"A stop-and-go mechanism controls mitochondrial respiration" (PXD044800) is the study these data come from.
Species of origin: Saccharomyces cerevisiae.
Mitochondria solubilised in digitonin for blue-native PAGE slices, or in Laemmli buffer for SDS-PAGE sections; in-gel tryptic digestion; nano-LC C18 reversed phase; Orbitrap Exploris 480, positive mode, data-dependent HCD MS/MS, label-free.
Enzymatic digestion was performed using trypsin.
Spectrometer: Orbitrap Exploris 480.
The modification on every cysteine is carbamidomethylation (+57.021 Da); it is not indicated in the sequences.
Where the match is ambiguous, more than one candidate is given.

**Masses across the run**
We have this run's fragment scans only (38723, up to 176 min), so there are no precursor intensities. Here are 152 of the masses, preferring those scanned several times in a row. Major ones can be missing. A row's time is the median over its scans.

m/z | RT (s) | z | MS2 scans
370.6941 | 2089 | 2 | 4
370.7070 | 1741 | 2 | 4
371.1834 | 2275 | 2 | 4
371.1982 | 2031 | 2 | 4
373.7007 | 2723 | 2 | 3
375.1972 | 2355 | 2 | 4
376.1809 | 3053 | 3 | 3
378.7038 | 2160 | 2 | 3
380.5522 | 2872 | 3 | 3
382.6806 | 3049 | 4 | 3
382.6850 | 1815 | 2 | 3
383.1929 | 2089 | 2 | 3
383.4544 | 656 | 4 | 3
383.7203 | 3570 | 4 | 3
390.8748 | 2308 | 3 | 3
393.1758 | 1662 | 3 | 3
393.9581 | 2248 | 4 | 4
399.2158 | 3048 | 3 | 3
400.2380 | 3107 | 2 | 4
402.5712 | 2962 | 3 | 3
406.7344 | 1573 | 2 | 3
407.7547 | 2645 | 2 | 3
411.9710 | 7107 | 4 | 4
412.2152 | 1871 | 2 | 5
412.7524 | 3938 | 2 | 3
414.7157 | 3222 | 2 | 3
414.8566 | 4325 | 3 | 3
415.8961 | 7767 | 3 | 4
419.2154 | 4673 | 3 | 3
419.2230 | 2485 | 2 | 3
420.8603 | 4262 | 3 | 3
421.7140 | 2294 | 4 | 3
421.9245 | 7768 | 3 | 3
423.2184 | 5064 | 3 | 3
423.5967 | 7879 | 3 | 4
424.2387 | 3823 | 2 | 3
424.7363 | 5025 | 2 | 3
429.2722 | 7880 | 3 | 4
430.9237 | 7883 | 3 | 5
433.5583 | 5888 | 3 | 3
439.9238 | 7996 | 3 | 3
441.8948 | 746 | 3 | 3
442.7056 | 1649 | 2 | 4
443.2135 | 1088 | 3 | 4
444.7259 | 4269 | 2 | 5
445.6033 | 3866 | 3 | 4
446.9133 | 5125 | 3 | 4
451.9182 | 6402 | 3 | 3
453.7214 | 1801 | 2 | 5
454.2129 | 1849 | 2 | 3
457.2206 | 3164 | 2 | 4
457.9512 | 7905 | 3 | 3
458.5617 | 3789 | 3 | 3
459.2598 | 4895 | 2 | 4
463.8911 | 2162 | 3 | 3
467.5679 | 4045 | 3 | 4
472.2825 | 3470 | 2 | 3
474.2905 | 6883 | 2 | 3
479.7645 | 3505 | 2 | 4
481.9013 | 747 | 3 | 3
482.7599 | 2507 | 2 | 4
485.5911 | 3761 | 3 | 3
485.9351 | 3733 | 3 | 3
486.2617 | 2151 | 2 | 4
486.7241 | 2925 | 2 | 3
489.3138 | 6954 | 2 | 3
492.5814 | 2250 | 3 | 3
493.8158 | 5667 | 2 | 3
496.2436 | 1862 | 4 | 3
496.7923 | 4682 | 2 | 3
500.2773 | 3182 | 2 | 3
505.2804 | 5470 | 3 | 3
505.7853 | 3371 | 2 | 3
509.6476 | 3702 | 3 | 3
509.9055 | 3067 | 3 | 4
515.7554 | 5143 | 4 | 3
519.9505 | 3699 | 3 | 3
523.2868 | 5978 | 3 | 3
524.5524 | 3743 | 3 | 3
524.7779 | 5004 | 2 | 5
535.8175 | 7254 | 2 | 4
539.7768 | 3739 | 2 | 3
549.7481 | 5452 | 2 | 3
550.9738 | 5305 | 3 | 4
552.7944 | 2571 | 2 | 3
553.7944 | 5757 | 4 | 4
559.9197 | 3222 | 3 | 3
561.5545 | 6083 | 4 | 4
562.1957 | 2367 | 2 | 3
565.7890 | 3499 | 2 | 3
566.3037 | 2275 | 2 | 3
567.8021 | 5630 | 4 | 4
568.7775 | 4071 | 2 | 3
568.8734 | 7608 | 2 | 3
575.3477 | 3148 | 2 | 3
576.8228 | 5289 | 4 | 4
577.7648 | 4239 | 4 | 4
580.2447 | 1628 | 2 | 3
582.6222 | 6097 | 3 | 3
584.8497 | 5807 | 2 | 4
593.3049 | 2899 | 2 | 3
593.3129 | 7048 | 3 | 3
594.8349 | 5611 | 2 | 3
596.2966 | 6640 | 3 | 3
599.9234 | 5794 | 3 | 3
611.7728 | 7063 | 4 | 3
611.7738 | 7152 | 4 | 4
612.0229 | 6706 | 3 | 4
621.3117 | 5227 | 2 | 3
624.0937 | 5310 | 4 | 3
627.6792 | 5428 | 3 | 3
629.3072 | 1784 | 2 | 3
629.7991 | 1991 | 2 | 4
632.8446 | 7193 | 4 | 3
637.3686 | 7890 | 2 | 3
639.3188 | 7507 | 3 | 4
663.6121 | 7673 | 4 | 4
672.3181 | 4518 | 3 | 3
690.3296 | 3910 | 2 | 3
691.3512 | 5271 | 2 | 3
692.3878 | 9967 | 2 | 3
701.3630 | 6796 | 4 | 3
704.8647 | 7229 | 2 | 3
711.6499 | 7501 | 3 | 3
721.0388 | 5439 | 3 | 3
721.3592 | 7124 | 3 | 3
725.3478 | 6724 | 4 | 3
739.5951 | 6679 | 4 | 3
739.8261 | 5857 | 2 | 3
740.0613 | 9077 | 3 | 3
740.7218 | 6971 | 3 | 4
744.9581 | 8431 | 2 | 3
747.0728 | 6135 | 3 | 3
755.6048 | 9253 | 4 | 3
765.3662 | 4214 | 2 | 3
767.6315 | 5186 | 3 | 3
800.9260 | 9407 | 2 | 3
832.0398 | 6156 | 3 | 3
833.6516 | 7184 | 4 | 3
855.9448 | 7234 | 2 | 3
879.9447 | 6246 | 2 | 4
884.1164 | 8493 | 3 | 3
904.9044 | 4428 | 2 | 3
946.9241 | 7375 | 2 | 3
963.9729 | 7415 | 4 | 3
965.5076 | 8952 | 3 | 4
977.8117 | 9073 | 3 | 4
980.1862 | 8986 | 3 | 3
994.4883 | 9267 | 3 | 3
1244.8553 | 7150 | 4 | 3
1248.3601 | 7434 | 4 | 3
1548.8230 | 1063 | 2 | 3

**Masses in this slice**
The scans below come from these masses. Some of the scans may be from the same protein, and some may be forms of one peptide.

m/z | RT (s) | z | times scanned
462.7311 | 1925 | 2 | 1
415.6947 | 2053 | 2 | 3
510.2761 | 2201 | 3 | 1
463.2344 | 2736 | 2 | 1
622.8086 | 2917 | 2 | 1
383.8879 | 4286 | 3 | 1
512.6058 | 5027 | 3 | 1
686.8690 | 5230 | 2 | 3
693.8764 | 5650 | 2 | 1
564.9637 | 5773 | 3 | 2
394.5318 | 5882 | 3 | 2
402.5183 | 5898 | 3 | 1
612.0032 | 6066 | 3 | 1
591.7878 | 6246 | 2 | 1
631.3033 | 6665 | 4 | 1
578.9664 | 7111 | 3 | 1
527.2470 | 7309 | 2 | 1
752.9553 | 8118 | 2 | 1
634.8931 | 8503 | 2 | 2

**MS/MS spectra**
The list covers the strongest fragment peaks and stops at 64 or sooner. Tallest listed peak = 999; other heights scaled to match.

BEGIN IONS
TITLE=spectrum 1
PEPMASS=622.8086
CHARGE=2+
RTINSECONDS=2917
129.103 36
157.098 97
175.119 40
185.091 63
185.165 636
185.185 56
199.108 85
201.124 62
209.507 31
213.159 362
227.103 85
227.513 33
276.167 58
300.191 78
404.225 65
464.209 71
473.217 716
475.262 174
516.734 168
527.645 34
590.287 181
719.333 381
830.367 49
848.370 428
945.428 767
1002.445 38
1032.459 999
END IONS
Peptide: VISPEEDAQTR
Certainty: 0.99
Alternative assignments: none
From: Mitochondrial outer membrane protein OM45 (OM45, P16547)
What each peak is:
* 1032.459 = y(9)
* 945.428 = y(8)
* 473.217 = y(8)++
* 185.165 = a(2)
* 848.370 = y(7)
* 719.333 = y(6)
* 213.159 = b(2)
* 590.287 = y(5)
* 475.262 = y(4)
* 516.734 = y(9)++
* 157.098 = internal SP-CO
* 227.103 = internal PE
* 199.108 = internal PE-CO
* 300.191 = b(3)
* 464.209 = y(8)-H2O++
* 404.225 = y(3)
* 185.091 = internal SP
* 201.124 = internal IS
* 276.167 = y(2)
* 830.367 = y(7)-H2O
* 175.119 = y(1)

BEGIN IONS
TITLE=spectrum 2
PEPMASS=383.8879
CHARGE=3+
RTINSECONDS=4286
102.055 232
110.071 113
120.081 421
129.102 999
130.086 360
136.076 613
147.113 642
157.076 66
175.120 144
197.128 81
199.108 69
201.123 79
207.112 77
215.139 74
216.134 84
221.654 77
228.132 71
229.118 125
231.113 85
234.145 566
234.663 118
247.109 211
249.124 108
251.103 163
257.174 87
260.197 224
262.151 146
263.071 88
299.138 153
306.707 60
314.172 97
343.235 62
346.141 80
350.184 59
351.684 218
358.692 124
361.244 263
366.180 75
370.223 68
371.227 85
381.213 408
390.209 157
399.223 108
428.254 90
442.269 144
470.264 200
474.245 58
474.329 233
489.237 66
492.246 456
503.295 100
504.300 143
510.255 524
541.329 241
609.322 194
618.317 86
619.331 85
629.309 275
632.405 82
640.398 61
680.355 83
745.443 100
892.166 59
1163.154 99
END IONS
Peptide: VKELAVEFSK
Certainty: 0.98
Alternative assignments: none
From: Mitochondrial ATPase complex subunit ATP10 (ATP10, P18496)
What each peak is:
* 129.102 = y(1)-H2O
* 147.113 = y(1)
* 234.145 = y(2)
* 510.255 = y(4)
* 492.246 = y(4)-H2O
* 120.081 = imm(F)
* 381.213 = y(3)
* 130.086 = y(1)-NH3
* 541.329 = b(5)
* 102.055 = imm(E)
* 609.322 = y(5)
* 314.172 = internal ELA
* 371.227 = internal KEL
* 216.134 = y(2)-H2O
* 680.355 = y(6)
* 640.398 = b(6)

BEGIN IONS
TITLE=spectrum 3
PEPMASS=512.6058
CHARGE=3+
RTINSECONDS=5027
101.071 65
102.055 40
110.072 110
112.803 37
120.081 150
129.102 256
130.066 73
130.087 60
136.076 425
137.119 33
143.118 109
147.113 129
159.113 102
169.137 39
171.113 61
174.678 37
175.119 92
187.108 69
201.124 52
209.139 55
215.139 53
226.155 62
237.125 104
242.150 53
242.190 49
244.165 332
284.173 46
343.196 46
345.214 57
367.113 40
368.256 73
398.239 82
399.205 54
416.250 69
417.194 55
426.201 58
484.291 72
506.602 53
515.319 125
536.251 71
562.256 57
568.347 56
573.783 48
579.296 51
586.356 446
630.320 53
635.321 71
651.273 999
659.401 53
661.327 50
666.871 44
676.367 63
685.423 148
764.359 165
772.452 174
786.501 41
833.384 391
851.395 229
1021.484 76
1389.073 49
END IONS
Peptide: no confident match

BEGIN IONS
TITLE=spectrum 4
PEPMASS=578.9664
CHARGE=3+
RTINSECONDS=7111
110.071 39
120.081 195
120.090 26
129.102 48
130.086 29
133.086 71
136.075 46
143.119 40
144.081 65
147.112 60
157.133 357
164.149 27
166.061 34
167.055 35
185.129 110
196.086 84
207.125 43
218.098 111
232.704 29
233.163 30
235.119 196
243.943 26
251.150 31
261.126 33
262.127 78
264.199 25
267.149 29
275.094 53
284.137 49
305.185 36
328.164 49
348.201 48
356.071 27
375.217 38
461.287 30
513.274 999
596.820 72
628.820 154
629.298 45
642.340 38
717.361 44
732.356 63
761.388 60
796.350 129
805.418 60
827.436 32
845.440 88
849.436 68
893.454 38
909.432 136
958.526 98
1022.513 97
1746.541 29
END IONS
Peptide: ALFFPHLIGTAM[Oxidation]DGTK
Certainty: 0.90
Alternative assignments: none
From: Mitochondrial ATPase complex subunit ATP10 (ATP10, P18496)
What each peak is:
* 157.133 = a(2)
* 120.081 = imm(F)
* 628.820 = y(12)++
* 909.432 = y(9)
* 796.350 = y(8)
* 185.129 = b(2)
* 958.526 = y(10)-CH4SO
* 1022.513 = y(10)
* 845.440 = y(9)-CH4SO
* 596.820 = y(12)-CH4SO++
* 732.356 = y(8)-CH4SO
* 147.112 = y(1)
* 348.201 = internal PHL
* 129.102 = y(1)-H2O
* 110.071 = imm(H)
* 305.185 = y(3)
* 461.287 = internal PHLI
* 130.086 = y(1)-NH3

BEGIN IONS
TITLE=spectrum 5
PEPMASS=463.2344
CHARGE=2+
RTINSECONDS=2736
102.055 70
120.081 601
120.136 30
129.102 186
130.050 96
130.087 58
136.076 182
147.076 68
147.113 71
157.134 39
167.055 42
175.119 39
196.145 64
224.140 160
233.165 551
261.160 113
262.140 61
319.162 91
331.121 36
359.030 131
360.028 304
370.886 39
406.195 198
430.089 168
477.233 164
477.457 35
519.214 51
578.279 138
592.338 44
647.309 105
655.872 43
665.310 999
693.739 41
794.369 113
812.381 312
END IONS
Peptide: LFSTASGDK
Certainty: 0.99
Alternative assignments: none
From: Mitochondrial ATPase complex subunit ATP10 (ATP10, P18496)
What each peak is:
* 665.310 = y(7)
* 120.081 = imm(F)
* 233.165 = a(2)
* 812.381 = y(8)
* 406.195 = y(4)
* 129.102 = y(1)-H2O
* 477.233 = y(5)
* 578.279 = y(6)
* 261.160 = b(2)
* 794.369 = y(8)-H2O
* 319.162 = y(3)
* 147.113 = y(1)
* 262.140 = y(2)
* 130.087 = y(1)-NH3

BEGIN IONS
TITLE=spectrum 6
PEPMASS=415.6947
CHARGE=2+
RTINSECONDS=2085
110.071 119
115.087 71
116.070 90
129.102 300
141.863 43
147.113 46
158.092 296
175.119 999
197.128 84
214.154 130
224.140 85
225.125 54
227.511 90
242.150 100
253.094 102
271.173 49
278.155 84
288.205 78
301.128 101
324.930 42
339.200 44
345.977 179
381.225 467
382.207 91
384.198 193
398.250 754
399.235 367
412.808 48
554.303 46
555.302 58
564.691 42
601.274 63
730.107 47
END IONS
Peptide: no reliable match

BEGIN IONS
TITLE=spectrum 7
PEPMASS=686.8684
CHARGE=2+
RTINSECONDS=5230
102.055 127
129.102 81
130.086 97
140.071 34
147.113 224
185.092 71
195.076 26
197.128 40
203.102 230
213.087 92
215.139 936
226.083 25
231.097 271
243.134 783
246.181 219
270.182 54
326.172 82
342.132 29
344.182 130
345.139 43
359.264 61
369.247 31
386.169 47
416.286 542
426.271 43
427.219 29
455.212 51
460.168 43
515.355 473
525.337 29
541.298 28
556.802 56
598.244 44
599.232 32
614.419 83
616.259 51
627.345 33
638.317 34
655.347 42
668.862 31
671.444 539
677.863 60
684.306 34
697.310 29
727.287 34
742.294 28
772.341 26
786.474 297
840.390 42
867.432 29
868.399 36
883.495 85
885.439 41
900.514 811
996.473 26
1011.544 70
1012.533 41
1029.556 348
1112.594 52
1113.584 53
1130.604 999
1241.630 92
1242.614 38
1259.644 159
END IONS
Peptide: LETENDGVVGLVK
Certainty: 0.99
Alternative assignments: none
From: Succinate dehydrogenase [ubiquinone] cytochrome b small subunit, mitochondrial (SDH4, P37298)
What each peak is:
* 1130.604 = y(11)
* 215.139 = a(2)
* 900.514 = y(9)
* 243.134 = b(2)
* 416.286 = y(4)
* 671.444 = y(7)
* 515.355 = y(5)
* 1029.556 = y(10)
* 786.474 = y(8)
* 231.097 = internal ET
* 203.102 = internal ET-CO
* 147.113 = y(1)
* 246.181 = y(2)
* 1259.644 = y(12)
* 344.182 = b(3)
* 102.055 = imm(E)
* 130.086 = y(1)-NH3
* 213.087 = internal ET-H2O
* 1241.630 = y(12)-H2O
* 883.495 = y(9)-NH3
* 614.419 = y(6)
* 326.172 = b(3)-H2O
* 129.102 = y(1)-H2O
* 1011.544 = y(10)-H2O
* 359.264 = y(3)
* 677.863 = prec-H2O++
* 556.802 = y(11)-H2O++
* 270.182 = internal VGL
* 1113.584 = y(11)-NH3
* 1112.594 = y(11)-H2O
* 455.212 = b(4)-H2O
* 386.169 = internal NDGV
* 460.168 = internal TEND
* 345.139 = internal TEN
* 1012.533 = y(10)-NH3
* 1242.614 = y(12)-NH3
* 369.247 = internal VVGL
* 742.294 = b(7)-NH3

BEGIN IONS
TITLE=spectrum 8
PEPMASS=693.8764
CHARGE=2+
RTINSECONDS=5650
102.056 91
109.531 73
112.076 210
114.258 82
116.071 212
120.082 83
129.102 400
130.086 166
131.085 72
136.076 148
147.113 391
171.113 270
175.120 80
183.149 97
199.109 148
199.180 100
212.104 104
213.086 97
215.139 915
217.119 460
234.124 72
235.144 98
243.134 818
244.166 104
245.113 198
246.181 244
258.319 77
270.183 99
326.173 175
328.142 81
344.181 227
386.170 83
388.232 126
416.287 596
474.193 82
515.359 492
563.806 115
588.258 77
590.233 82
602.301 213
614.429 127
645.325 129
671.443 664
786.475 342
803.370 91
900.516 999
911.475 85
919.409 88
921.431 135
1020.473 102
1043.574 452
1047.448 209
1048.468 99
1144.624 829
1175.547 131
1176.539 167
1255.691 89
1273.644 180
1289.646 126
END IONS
Compared with scan 7, the neutral mass is about 14.02 Da heavier. Shared peaks include that scan's y(1), y(2), y(4), y(5), y(6), y(7), y(8) and y(9). Moved by the same mass: that scan's y(10) to 1043.574, y(11) to 1144.624.
Peptide: LETE[Methyl]NDGVVGLVK
Certainty: 0.90
Alternative assignments: none
From: Succinate dehydrogenase [ubiquinone] cytochrome b small subunit, mitochondrial (SDH4, P37298)
What each peak is:
* 900.516 = y(9)
* 215.139 = a(2)
* 1144.624 = y(11)
* 243.134 = b(2)
* 671.443 = y(7)
* 416.287 = y(4)
* 515.359 = y(5)
* 217.119 = internal TE[Methyl]-CO
* 1043.574 = y(10)
* 129.102 = y(1)-H2O
* 147.113 = y(1)
* 786.475 = y(8)
* 171.113 = internal GL
* 246.181 = y(2)
* 344.181 = b(3)
* 245.113 = internal TE[Methyl]
* 326.173 = b(3)-H2O
* 130.086 = y(1)-NH3
* 614.429 = y(6)
* 563.806 = y(11)-H2O++
* 270.183 = internal VGL
* 102.056 = imm(E)
* 386.170 = internal NDGV

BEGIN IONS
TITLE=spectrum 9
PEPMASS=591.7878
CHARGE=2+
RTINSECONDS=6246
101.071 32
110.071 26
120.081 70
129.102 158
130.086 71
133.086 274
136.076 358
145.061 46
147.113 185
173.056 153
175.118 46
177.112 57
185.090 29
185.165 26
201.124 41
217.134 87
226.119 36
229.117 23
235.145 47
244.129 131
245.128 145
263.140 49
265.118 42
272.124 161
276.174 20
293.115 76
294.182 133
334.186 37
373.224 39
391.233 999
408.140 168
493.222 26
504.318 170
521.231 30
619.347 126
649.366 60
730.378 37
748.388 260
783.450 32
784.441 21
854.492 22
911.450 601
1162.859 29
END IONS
Peptide: DGVYEN[Deamidated]IPFK
Certainty: 0.99
Alternative assignments: none
From: Cytochrome c oxidase subunit 8, mitochondrial (COX8, P04039)
What each peak is:
* 391.233 = y(3)
* 911.450 = y(7)
* 136.076 = imm(Y)
* 748.388 = y(6)
* 147.113 = y(1)
* 504.318 = y(4)
* 408.140 = internal YEN[Deamidated]
* 272.124 = b(3)
* 129.102 = y(1)-H2O
* 173.056 = b(2)
* 245.128 = internal PF
* 294.182 = y(2)
* 244.129 = a(3)
* 619.347 = y(5)
* 217.134 = internal PF-CO
* 293.115 = internal YE
* 130.086 = y(1)-NH3
* 120.081 = imm(F)
* 263.140 = internal VY
* 235.145 = internal VY-CO
* 145.061 = a(2)
* 265.118 = internal YE-CO
* 201.124 = internal N[Deamidated]I-CO
* 373.224 = y(3)-H2O
* 730.378 = y(6)-H2O
* 229.117 = internal N[Deamidated]I

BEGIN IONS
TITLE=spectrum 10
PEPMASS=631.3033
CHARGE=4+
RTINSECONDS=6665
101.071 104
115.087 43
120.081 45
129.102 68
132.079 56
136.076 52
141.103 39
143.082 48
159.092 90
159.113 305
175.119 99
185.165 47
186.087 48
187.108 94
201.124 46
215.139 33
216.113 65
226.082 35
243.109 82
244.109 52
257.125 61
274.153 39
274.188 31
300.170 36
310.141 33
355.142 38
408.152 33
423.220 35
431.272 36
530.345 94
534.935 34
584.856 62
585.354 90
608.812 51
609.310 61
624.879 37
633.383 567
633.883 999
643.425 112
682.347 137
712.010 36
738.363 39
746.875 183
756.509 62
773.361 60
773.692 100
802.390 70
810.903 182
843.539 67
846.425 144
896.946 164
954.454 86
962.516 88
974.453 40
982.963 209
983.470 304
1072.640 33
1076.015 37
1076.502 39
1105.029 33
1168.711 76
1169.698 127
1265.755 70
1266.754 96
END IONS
Peptide: SVQGWGDTAQEFGREELEEAKR
Certainty: 0.99
Alternative assignments: none
From: Mitochondrial outer membrane protein OM45 (OM45, P16547)
What each peak is:
* 159.113 = a(2)
* 983.470 = y(17)++ iso1
* 982.963 = y(17)++
* 746.875 = y(12)++
* 810.903 = y(13)++
* 896.946 = y(15)++
* 846.425 = y(14)++
* 682.347 = y(11)++
* 101.071 = imm(Q)
* 175.119 = y(1)
* 187.108 = b(2)
* 159.092 = imm(W)
* 954.454 = y(16)++
* 802.390 = y(13)-NH3++
* 609.310 = y(10)++ iso1
* 608.812 = y(10)++
* 120.081 = imm(F)
* 974.453 = y(17)-NH3++
* 738.363 = y(12)-NH3++
* 1076.015 = y(18)++

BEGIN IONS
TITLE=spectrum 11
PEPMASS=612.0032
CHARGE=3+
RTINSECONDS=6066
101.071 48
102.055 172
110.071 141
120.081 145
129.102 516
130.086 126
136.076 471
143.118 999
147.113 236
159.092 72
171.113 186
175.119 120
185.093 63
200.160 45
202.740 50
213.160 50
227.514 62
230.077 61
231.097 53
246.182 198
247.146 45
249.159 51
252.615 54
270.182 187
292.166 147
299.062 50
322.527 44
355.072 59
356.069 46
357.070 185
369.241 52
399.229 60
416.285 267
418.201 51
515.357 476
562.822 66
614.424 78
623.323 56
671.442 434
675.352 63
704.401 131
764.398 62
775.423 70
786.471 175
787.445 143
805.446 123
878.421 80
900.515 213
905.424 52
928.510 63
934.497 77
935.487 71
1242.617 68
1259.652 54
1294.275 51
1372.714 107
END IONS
Against scan 7, this peptide measures about 461.27 Da heavier. The peaks in common include that scan's y(2), y(4), y(5), y(6), y(7), y(8), y(9) and y(12). Moved by the same mass: that scan's b(2) to 704.401 (b(6) here), b(3) to 805.446 (b(7) here).
Peptide: GIYKLETENDGVVGLVK
Certainty: 0.99
Alternative assignments: none
From: Succinate dehydrogenase [ubiquinone] cytochrome b small subunit, mitochondrial (SDH4, P37298)
What each peak is:
* 143.118 = a(2)
* 129.102 = y(1)-H2O
* 515.357 = y(5)
* 136.076 = imm(Y)
* 671.442 = y(7)
* 416.285 = y(4)
* 147.113 = y(1)
* 900.515 = y(9)
* 246.182 = y(2)
* 270.182 = internal VGL
* 171.113 = b(2)
* 786.471 = y(8)
* 102.055 = imm(E)
* 292.166 = internal YK
* 787.445 = b(7)-H2O
* 704.401 = b(6)
* 130.086 = y(1)-NH3
* 805.446 = b(7)
* 1372.714 = y(13)
* 614.424 = y(6)
* 934.497 = b(8)
* 1242.617 = y(12)-NH3
* 230.077 = internal ND
* 1259.652 = y(12)
* 231.097 = internal ET
* 213.160 = internal LV

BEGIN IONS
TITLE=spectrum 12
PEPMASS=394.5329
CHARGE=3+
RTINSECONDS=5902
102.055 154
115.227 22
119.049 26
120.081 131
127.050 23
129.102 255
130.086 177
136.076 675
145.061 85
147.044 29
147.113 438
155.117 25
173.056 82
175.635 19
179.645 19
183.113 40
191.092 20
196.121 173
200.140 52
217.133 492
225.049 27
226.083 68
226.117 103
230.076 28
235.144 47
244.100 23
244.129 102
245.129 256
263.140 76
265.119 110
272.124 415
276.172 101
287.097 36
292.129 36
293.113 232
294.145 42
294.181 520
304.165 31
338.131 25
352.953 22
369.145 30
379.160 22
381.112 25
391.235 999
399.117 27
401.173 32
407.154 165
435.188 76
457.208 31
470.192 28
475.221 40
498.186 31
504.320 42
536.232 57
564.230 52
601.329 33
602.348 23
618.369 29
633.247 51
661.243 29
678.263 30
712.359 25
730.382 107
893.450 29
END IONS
Relative to scan 9, the neutral mass is about 0.98 Da lighter. Shared peaks include scan 9's b(2), b(3), y(1), y(2), y(3) and y(4).
Peptide: DGVYENIPFK
Certainty: 0.99
Alternative assignments: none
From: Cytochrome c oxidase subunit 8, mitochondrial (COX8, P04039)
What each peak is:
* 391.235 = y(3)
* 136.076 = imm(Y)
* 294.181 = y(2)
* 217.133 = internal PF-CO
* 147.113 = y(1)
* 272.124 = b(3)
* 245.129 = internal PF
* 129.102 = y(1)-H2O
* 293.113 = internal YE
* 130.086 = y(1)-NH3
* 196.121 = y(3)++
* 407.154 = internal YEN
* 102.055 = imm(E)
* 120.081 = imm(F)
* 265.119 = internal YE-CO
* 730.382 = y(6)-NH3
* 244.129 = a(3)
* 276.172 = y(2)-H2O
* 145.061 = a(2)
* 173.056 = b(2)
* 435.188 = b(4)
* 263.140 = internal VY
* 536.232 = a(5)
* 564.230 = b(5)
* 235.144 = internal VY-CO
* 504.320 = y(4)
* 601.329 = y(5)-NH3
* 661.243 = b(6)-NH3

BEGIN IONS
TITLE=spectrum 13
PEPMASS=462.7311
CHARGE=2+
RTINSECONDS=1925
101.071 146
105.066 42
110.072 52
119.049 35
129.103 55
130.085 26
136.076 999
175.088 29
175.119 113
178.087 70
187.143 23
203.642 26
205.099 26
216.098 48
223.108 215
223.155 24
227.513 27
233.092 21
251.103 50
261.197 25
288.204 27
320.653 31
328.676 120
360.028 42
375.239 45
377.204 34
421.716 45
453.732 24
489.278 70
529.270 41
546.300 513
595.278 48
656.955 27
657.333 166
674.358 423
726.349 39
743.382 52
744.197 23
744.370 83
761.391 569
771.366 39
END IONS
Peptide: YSQGNSLR
Certainty: 0.99
Alternative assignments: none
From: Mitochondrial ATPase complex subunit ATP10 (ATP10, P18496)
What each peak is:
* 136.076 = imm(Y)
* 761.391 = y(7)
* 546.300 = y(5)
* 674.358 = y(6)
* 223.108 = a(2)
* 657.333 = y(6)-NH3
* 101.071 = imm(Q)
* 328.676 = y(6)-H2O++
* 175.119 = y(1)
* 744.370 = y(7)-NH3
* 489.278 = y(4)
* 743.382 = y(7)-H2O
* 251.103 = b(2)
* 216.098 = internal SQ
* 375.239 = y(3)
* 529.270 = y(5)-NH3
* 288.204 = y(2)
* 233.092 = b(2)-H2O

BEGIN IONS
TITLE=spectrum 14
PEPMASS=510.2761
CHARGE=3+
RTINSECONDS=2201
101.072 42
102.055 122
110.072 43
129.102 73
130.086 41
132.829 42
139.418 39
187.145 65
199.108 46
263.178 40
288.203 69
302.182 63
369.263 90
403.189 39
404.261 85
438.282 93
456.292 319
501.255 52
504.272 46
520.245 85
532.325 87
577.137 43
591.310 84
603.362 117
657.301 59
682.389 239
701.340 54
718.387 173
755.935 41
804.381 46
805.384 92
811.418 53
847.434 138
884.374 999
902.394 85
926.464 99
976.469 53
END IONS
Peptide: RVISPEEDAQTRK
Certainty: 0.99
Alternative assignments: none
From: Mitochondrial outer membrane protein OM45 (OM45, P16547)
What each peak is:
* 456.292 = b(4)
* 682.389 = b(6)
* 718.387 = y(6)
* 847.434 = y(7)
* 102.055 = imm(E)
* 603.362 = y(5)
* 926.464 = b(8)
* 438.282 = b(4)-H2O
* 369.263 = b(3)
* 532.325 = y(4)
* 404.261 = y(3)
* 129.102 = y(1)-H2O
* 302.182 = y(5)++
* 976.469 = y(8)
* 811.418 = b(7)
* 504.272 = prec-H2O+++
* 101.072 = imm(Q)
* 130.086 = y(1)-NH3

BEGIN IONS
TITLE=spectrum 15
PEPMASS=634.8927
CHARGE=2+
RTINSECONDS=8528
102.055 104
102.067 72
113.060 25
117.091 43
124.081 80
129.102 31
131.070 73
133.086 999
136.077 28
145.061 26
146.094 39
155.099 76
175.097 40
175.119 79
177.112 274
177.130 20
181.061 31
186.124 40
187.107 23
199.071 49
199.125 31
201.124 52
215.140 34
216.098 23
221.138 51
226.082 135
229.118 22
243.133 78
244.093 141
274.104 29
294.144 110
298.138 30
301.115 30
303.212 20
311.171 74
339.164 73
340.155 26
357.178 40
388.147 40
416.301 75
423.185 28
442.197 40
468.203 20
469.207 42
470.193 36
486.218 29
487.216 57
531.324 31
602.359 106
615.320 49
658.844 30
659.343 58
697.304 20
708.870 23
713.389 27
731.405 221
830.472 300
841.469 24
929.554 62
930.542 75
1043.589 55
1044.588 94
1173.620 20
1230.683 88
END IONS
Peptide: none found
A peptide near this m/z would explain some peaks: ENLEVSGENVVEADLKR (3+), giving y(1) 175.119, b(2) 244.093, y(2) 303.212, b(3) 357.178, y(3) 416.301, b(4) 486.218, y(4) 531.324, y(5) 602.359, y(6) 731.405, y(7) 830.472, y(9) 1043.589

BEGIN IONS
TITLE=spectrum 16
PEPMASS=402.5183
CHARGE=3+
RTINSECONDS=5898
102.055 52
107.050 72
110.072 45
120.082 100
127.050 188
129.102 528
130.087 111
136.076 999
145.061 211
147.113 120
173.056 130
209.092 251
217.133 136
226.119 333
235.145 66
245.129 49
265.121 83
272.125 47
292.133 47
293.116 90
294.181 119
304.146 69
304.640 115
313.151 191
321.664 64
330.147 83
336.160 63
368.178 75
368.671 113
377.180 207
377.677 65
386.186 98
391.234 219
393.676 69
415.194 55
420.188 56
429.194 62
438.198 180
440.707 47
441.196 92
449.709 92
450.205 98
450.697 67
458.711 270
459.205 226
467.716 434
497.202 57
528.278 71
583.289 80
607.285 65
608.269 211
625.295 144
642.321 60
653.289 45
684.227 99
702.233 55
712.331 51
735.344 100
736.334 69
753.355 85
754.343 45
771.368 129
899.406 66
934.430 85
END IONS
Peptide: unassigned

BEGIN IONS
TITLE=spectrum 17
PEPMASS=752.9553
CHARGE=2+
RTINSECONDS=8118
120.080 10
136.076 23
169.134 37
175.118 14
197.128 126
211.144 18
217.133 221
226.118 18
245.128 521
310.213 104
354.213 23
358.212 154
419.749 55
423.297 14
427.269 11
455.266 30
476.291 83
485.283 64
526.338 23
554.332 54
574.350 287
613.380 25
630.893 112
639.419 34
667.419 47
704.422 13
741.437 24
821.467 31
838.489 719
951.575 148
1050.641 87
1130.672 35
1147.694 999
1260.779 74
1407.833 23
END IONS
Peptide: PFLPVLPQKPGGVR
Certainty: 0.99
Alternative assignments: none
From: Succinate dehydrogenase [ubiquinone] cytochrome b small subunit, mitochondrial (SDH4, P37298)
What each peak is:
* 1147.694 = y(11)
* 838.489 = y(8)
* 245.128 = b(2)
* 574.350 = y(11)++
* 217.133 = a(2)
* 358.212 = b(3)
* 951.575 = y(9)
* 197.128 = internal PV
* 630.893 = y(12)++
* 310.213 = internal LPV
* 1050.641 = y(10)
* 476.291 = y(9)++
* 1260.779 = y(12)
* 485.283 = y(5)
* 419.749 = y(8)++
* 554.332 = b(5)
* 667.419 = b(6)
* 169.134 = internal PV-CO
* 1130.672 = y(11)-NH3
* 639.419 = a(6)
* 821.467 = y(8)-NH3
* 455.266 = b(4)
* 613.380 = y(6)
* 741.437 = y(7)
* 354.213 = internal PQK
* 526.338 = a(5)
* 211.144 = internal LP
* 226.118 = internal PQ
* 423.297 = internal LPVL
* 175.118 = y(1)
* 704.422 = y(13)++
* 427.269 = a(4)
* 120.080 = imm(F)

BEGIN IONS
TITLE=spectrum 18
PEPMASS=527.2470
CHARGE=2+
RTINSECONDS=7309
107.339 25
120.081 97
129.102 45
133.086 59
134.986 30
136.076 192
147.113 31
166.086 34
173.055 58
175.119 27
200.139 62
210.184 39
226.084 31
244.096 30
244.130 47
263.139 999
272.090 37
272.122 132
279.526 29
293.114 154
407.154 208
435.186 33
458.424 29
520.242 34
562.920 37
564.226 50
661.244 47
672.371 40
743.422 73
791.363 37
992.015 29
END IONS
Compared with scan 12, the neutral mass is about 128.10 Da lighter. Recurring here: scan 12's b(2), b(3), b(4) and b(5). Shifted by that mass: scan 12's y(2) to 166.086 (y(1) here), y(3) to 263.139 (y(2) here).
Peptide: DGVYENIPF
Certainty: 0.99
Alternative assignments: none
From: Cytochrome c oxidase subunit 8, mitochondrial (COX8, P04039)
What each peak is:
* 263.139 = y(2)
* 407.154 = internal YEN
* 136.076 = imm(Y)
* 293.114 = internal YE
* 272.122 = b(3)
* 120.081 = imm(F)
* 173.055 = b(2)
* 564.226 = b(5)
* 244.130 = a(3)
* 661.244 = b(6)-NH3
* 791.363 = b(7)
* 520.242 = internal YENI
* 166.086 = y(1)
* 435.186 = b(4)

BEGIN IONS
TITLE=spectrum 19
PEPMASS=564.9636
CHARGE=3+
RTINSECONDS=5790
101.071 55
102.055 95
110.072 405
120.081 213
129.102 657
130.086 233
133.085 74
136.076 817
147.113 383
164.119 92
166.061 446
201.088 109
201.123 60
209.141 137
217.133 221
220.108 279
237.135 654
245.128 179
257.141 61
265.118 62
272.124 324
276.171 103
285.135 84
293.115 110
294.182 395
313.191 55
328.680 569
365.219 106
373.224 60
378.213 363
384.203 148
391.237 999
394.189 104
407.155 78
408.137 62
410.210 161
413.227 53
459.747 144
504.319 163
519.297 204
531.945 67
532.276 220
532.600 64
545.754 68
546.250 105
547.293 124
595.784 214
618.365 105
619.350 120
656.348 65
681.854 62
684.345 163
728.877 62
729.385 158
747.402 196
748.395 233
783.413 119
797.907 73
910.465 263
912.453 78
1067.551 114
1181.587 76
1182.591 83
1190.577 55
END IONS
Relative to scan 12, the neutral mass is about 511.29 Da heavier. The peaks in common include that scan's y(1), y(2), y(3) and y(4). Shifted by that mass: that scan's b(2) to 684.345 (b(6) here), b(3) to 783.413 (b(7) here).
Peptide: VHFKDGVYENIPFK
Certainty: 0.99
Alternative assignments: none
From: Cytochrome c oxidase subunit 8, mitochondrial (COX8, P04039)
What each peak is:
* 391.237 = y(3)
* 136.076 = imm(Y)
* 129.102 = y(1)-H2O
* 237.135 = b(2)
* 110.072 = imm(H)
* 294.182 = y(2)
* 147.113 = y(1)
* 272.124 = internal DGV
* 910.465 = y(7)
* 130.086 = y(1)-NH3
* 217.133 = internal PF-CO
* 120.081 = imm(F)
* 747.402 = y(6)
* 245.128 = internal PF
* 684.345 = b(6)
* 504.319 = y(4)
* 729.385 = y(6)-H2O
* 384.203 = b(3)
* 209.141 = a(2)
* 783.413 = b(7)
* 293.115 = internal YE
* 618.365 = y(5)
* 276.171 = y(2)-H2O
* 102.055 = imm(E)
* 285.135 = internal HF
* 1182.591 = y(10) iso1
* 407.155 = internal YEN
* 1181.587 = y(10)
* 531.945 = y(13)+++
* 656.348 = a(6)
* 265.118 = internal YE-CO
* 728.877 = y(12)++
* 257.141 = internal HF-CO
* 373.224 = y(3)-H2O
* 413.227 = internal HFK

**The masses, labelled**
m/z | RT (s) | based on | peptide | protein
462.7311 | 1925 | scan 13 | YSQGNSLR | ATP10
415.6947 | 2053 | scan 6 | unknown | -
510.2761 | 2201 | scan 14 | RVISPEEDAQTRK | OM45
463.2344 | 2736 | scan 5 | LFSTASGDK | ATP10
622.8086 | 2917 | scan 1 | VISPEEDAQTR | OM45
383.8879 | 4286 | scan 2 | VKELAVEFSK | ATP10
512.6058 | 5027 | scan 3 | unknown | -
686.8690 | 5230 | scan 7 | LETENDGVVGLVK | SDH4
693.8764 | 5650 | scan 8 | LETE[Methyl]NDGVVGLVK | SDH4
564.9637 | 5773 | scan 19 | VHFKDGVYENIPFK | COX8
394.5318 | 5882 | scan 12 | DGVYENIPFK | COX8
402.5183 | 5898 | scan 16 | unknown | -
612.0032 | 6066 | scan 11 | GIYKLETENDGVVGLVK | SDH4
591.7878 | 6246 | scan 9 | DGVYEN[Deamidated]IPFK | COX8
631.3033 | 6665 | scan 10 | SVQGWGDTAQEFGREELEEAKR | OM45
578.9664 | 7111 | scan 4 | ALFFPHLIGTAM[Oxidation]DGTK | ATP10
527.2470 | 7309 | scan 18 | DGVYENIPF | COX8
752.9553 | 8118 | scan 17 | PFLPVLPQKPGGVR | SDH4
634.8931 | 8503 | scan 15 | unknown | -

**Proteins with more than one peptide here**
- Scans 1, 10 and 14: 3 peptides of Mitochondrial outer membrane protein OM45 (OM45, P16547). These scans cover residues 91-103 and 219-240 of its 393 residues.
- Scans 2, 4, 5 and 13: 4 peptides of Mitochondrial ATPase complex subunit ATP10 (ATP10, P18496). These scans cover residues 56-63, 75-84, 113-128 and 145-153 of its 279 residues.
- Scans 7, 8, 11 and 17: 3 peptides of Succinate dehydrogenase [ubiquinone] cytochrome b small subunit, mitochondrial (SDH4, P37298). These scans cover residues 35-48 and 147-163 of its 181 residues.
- Scans 9, 12, 18 and 19: 3 peptides of Cytochrome c oxidase subunit 8, mitochondrial (COX8, P04039). These scans cover residues 28-41 of its 78 residues.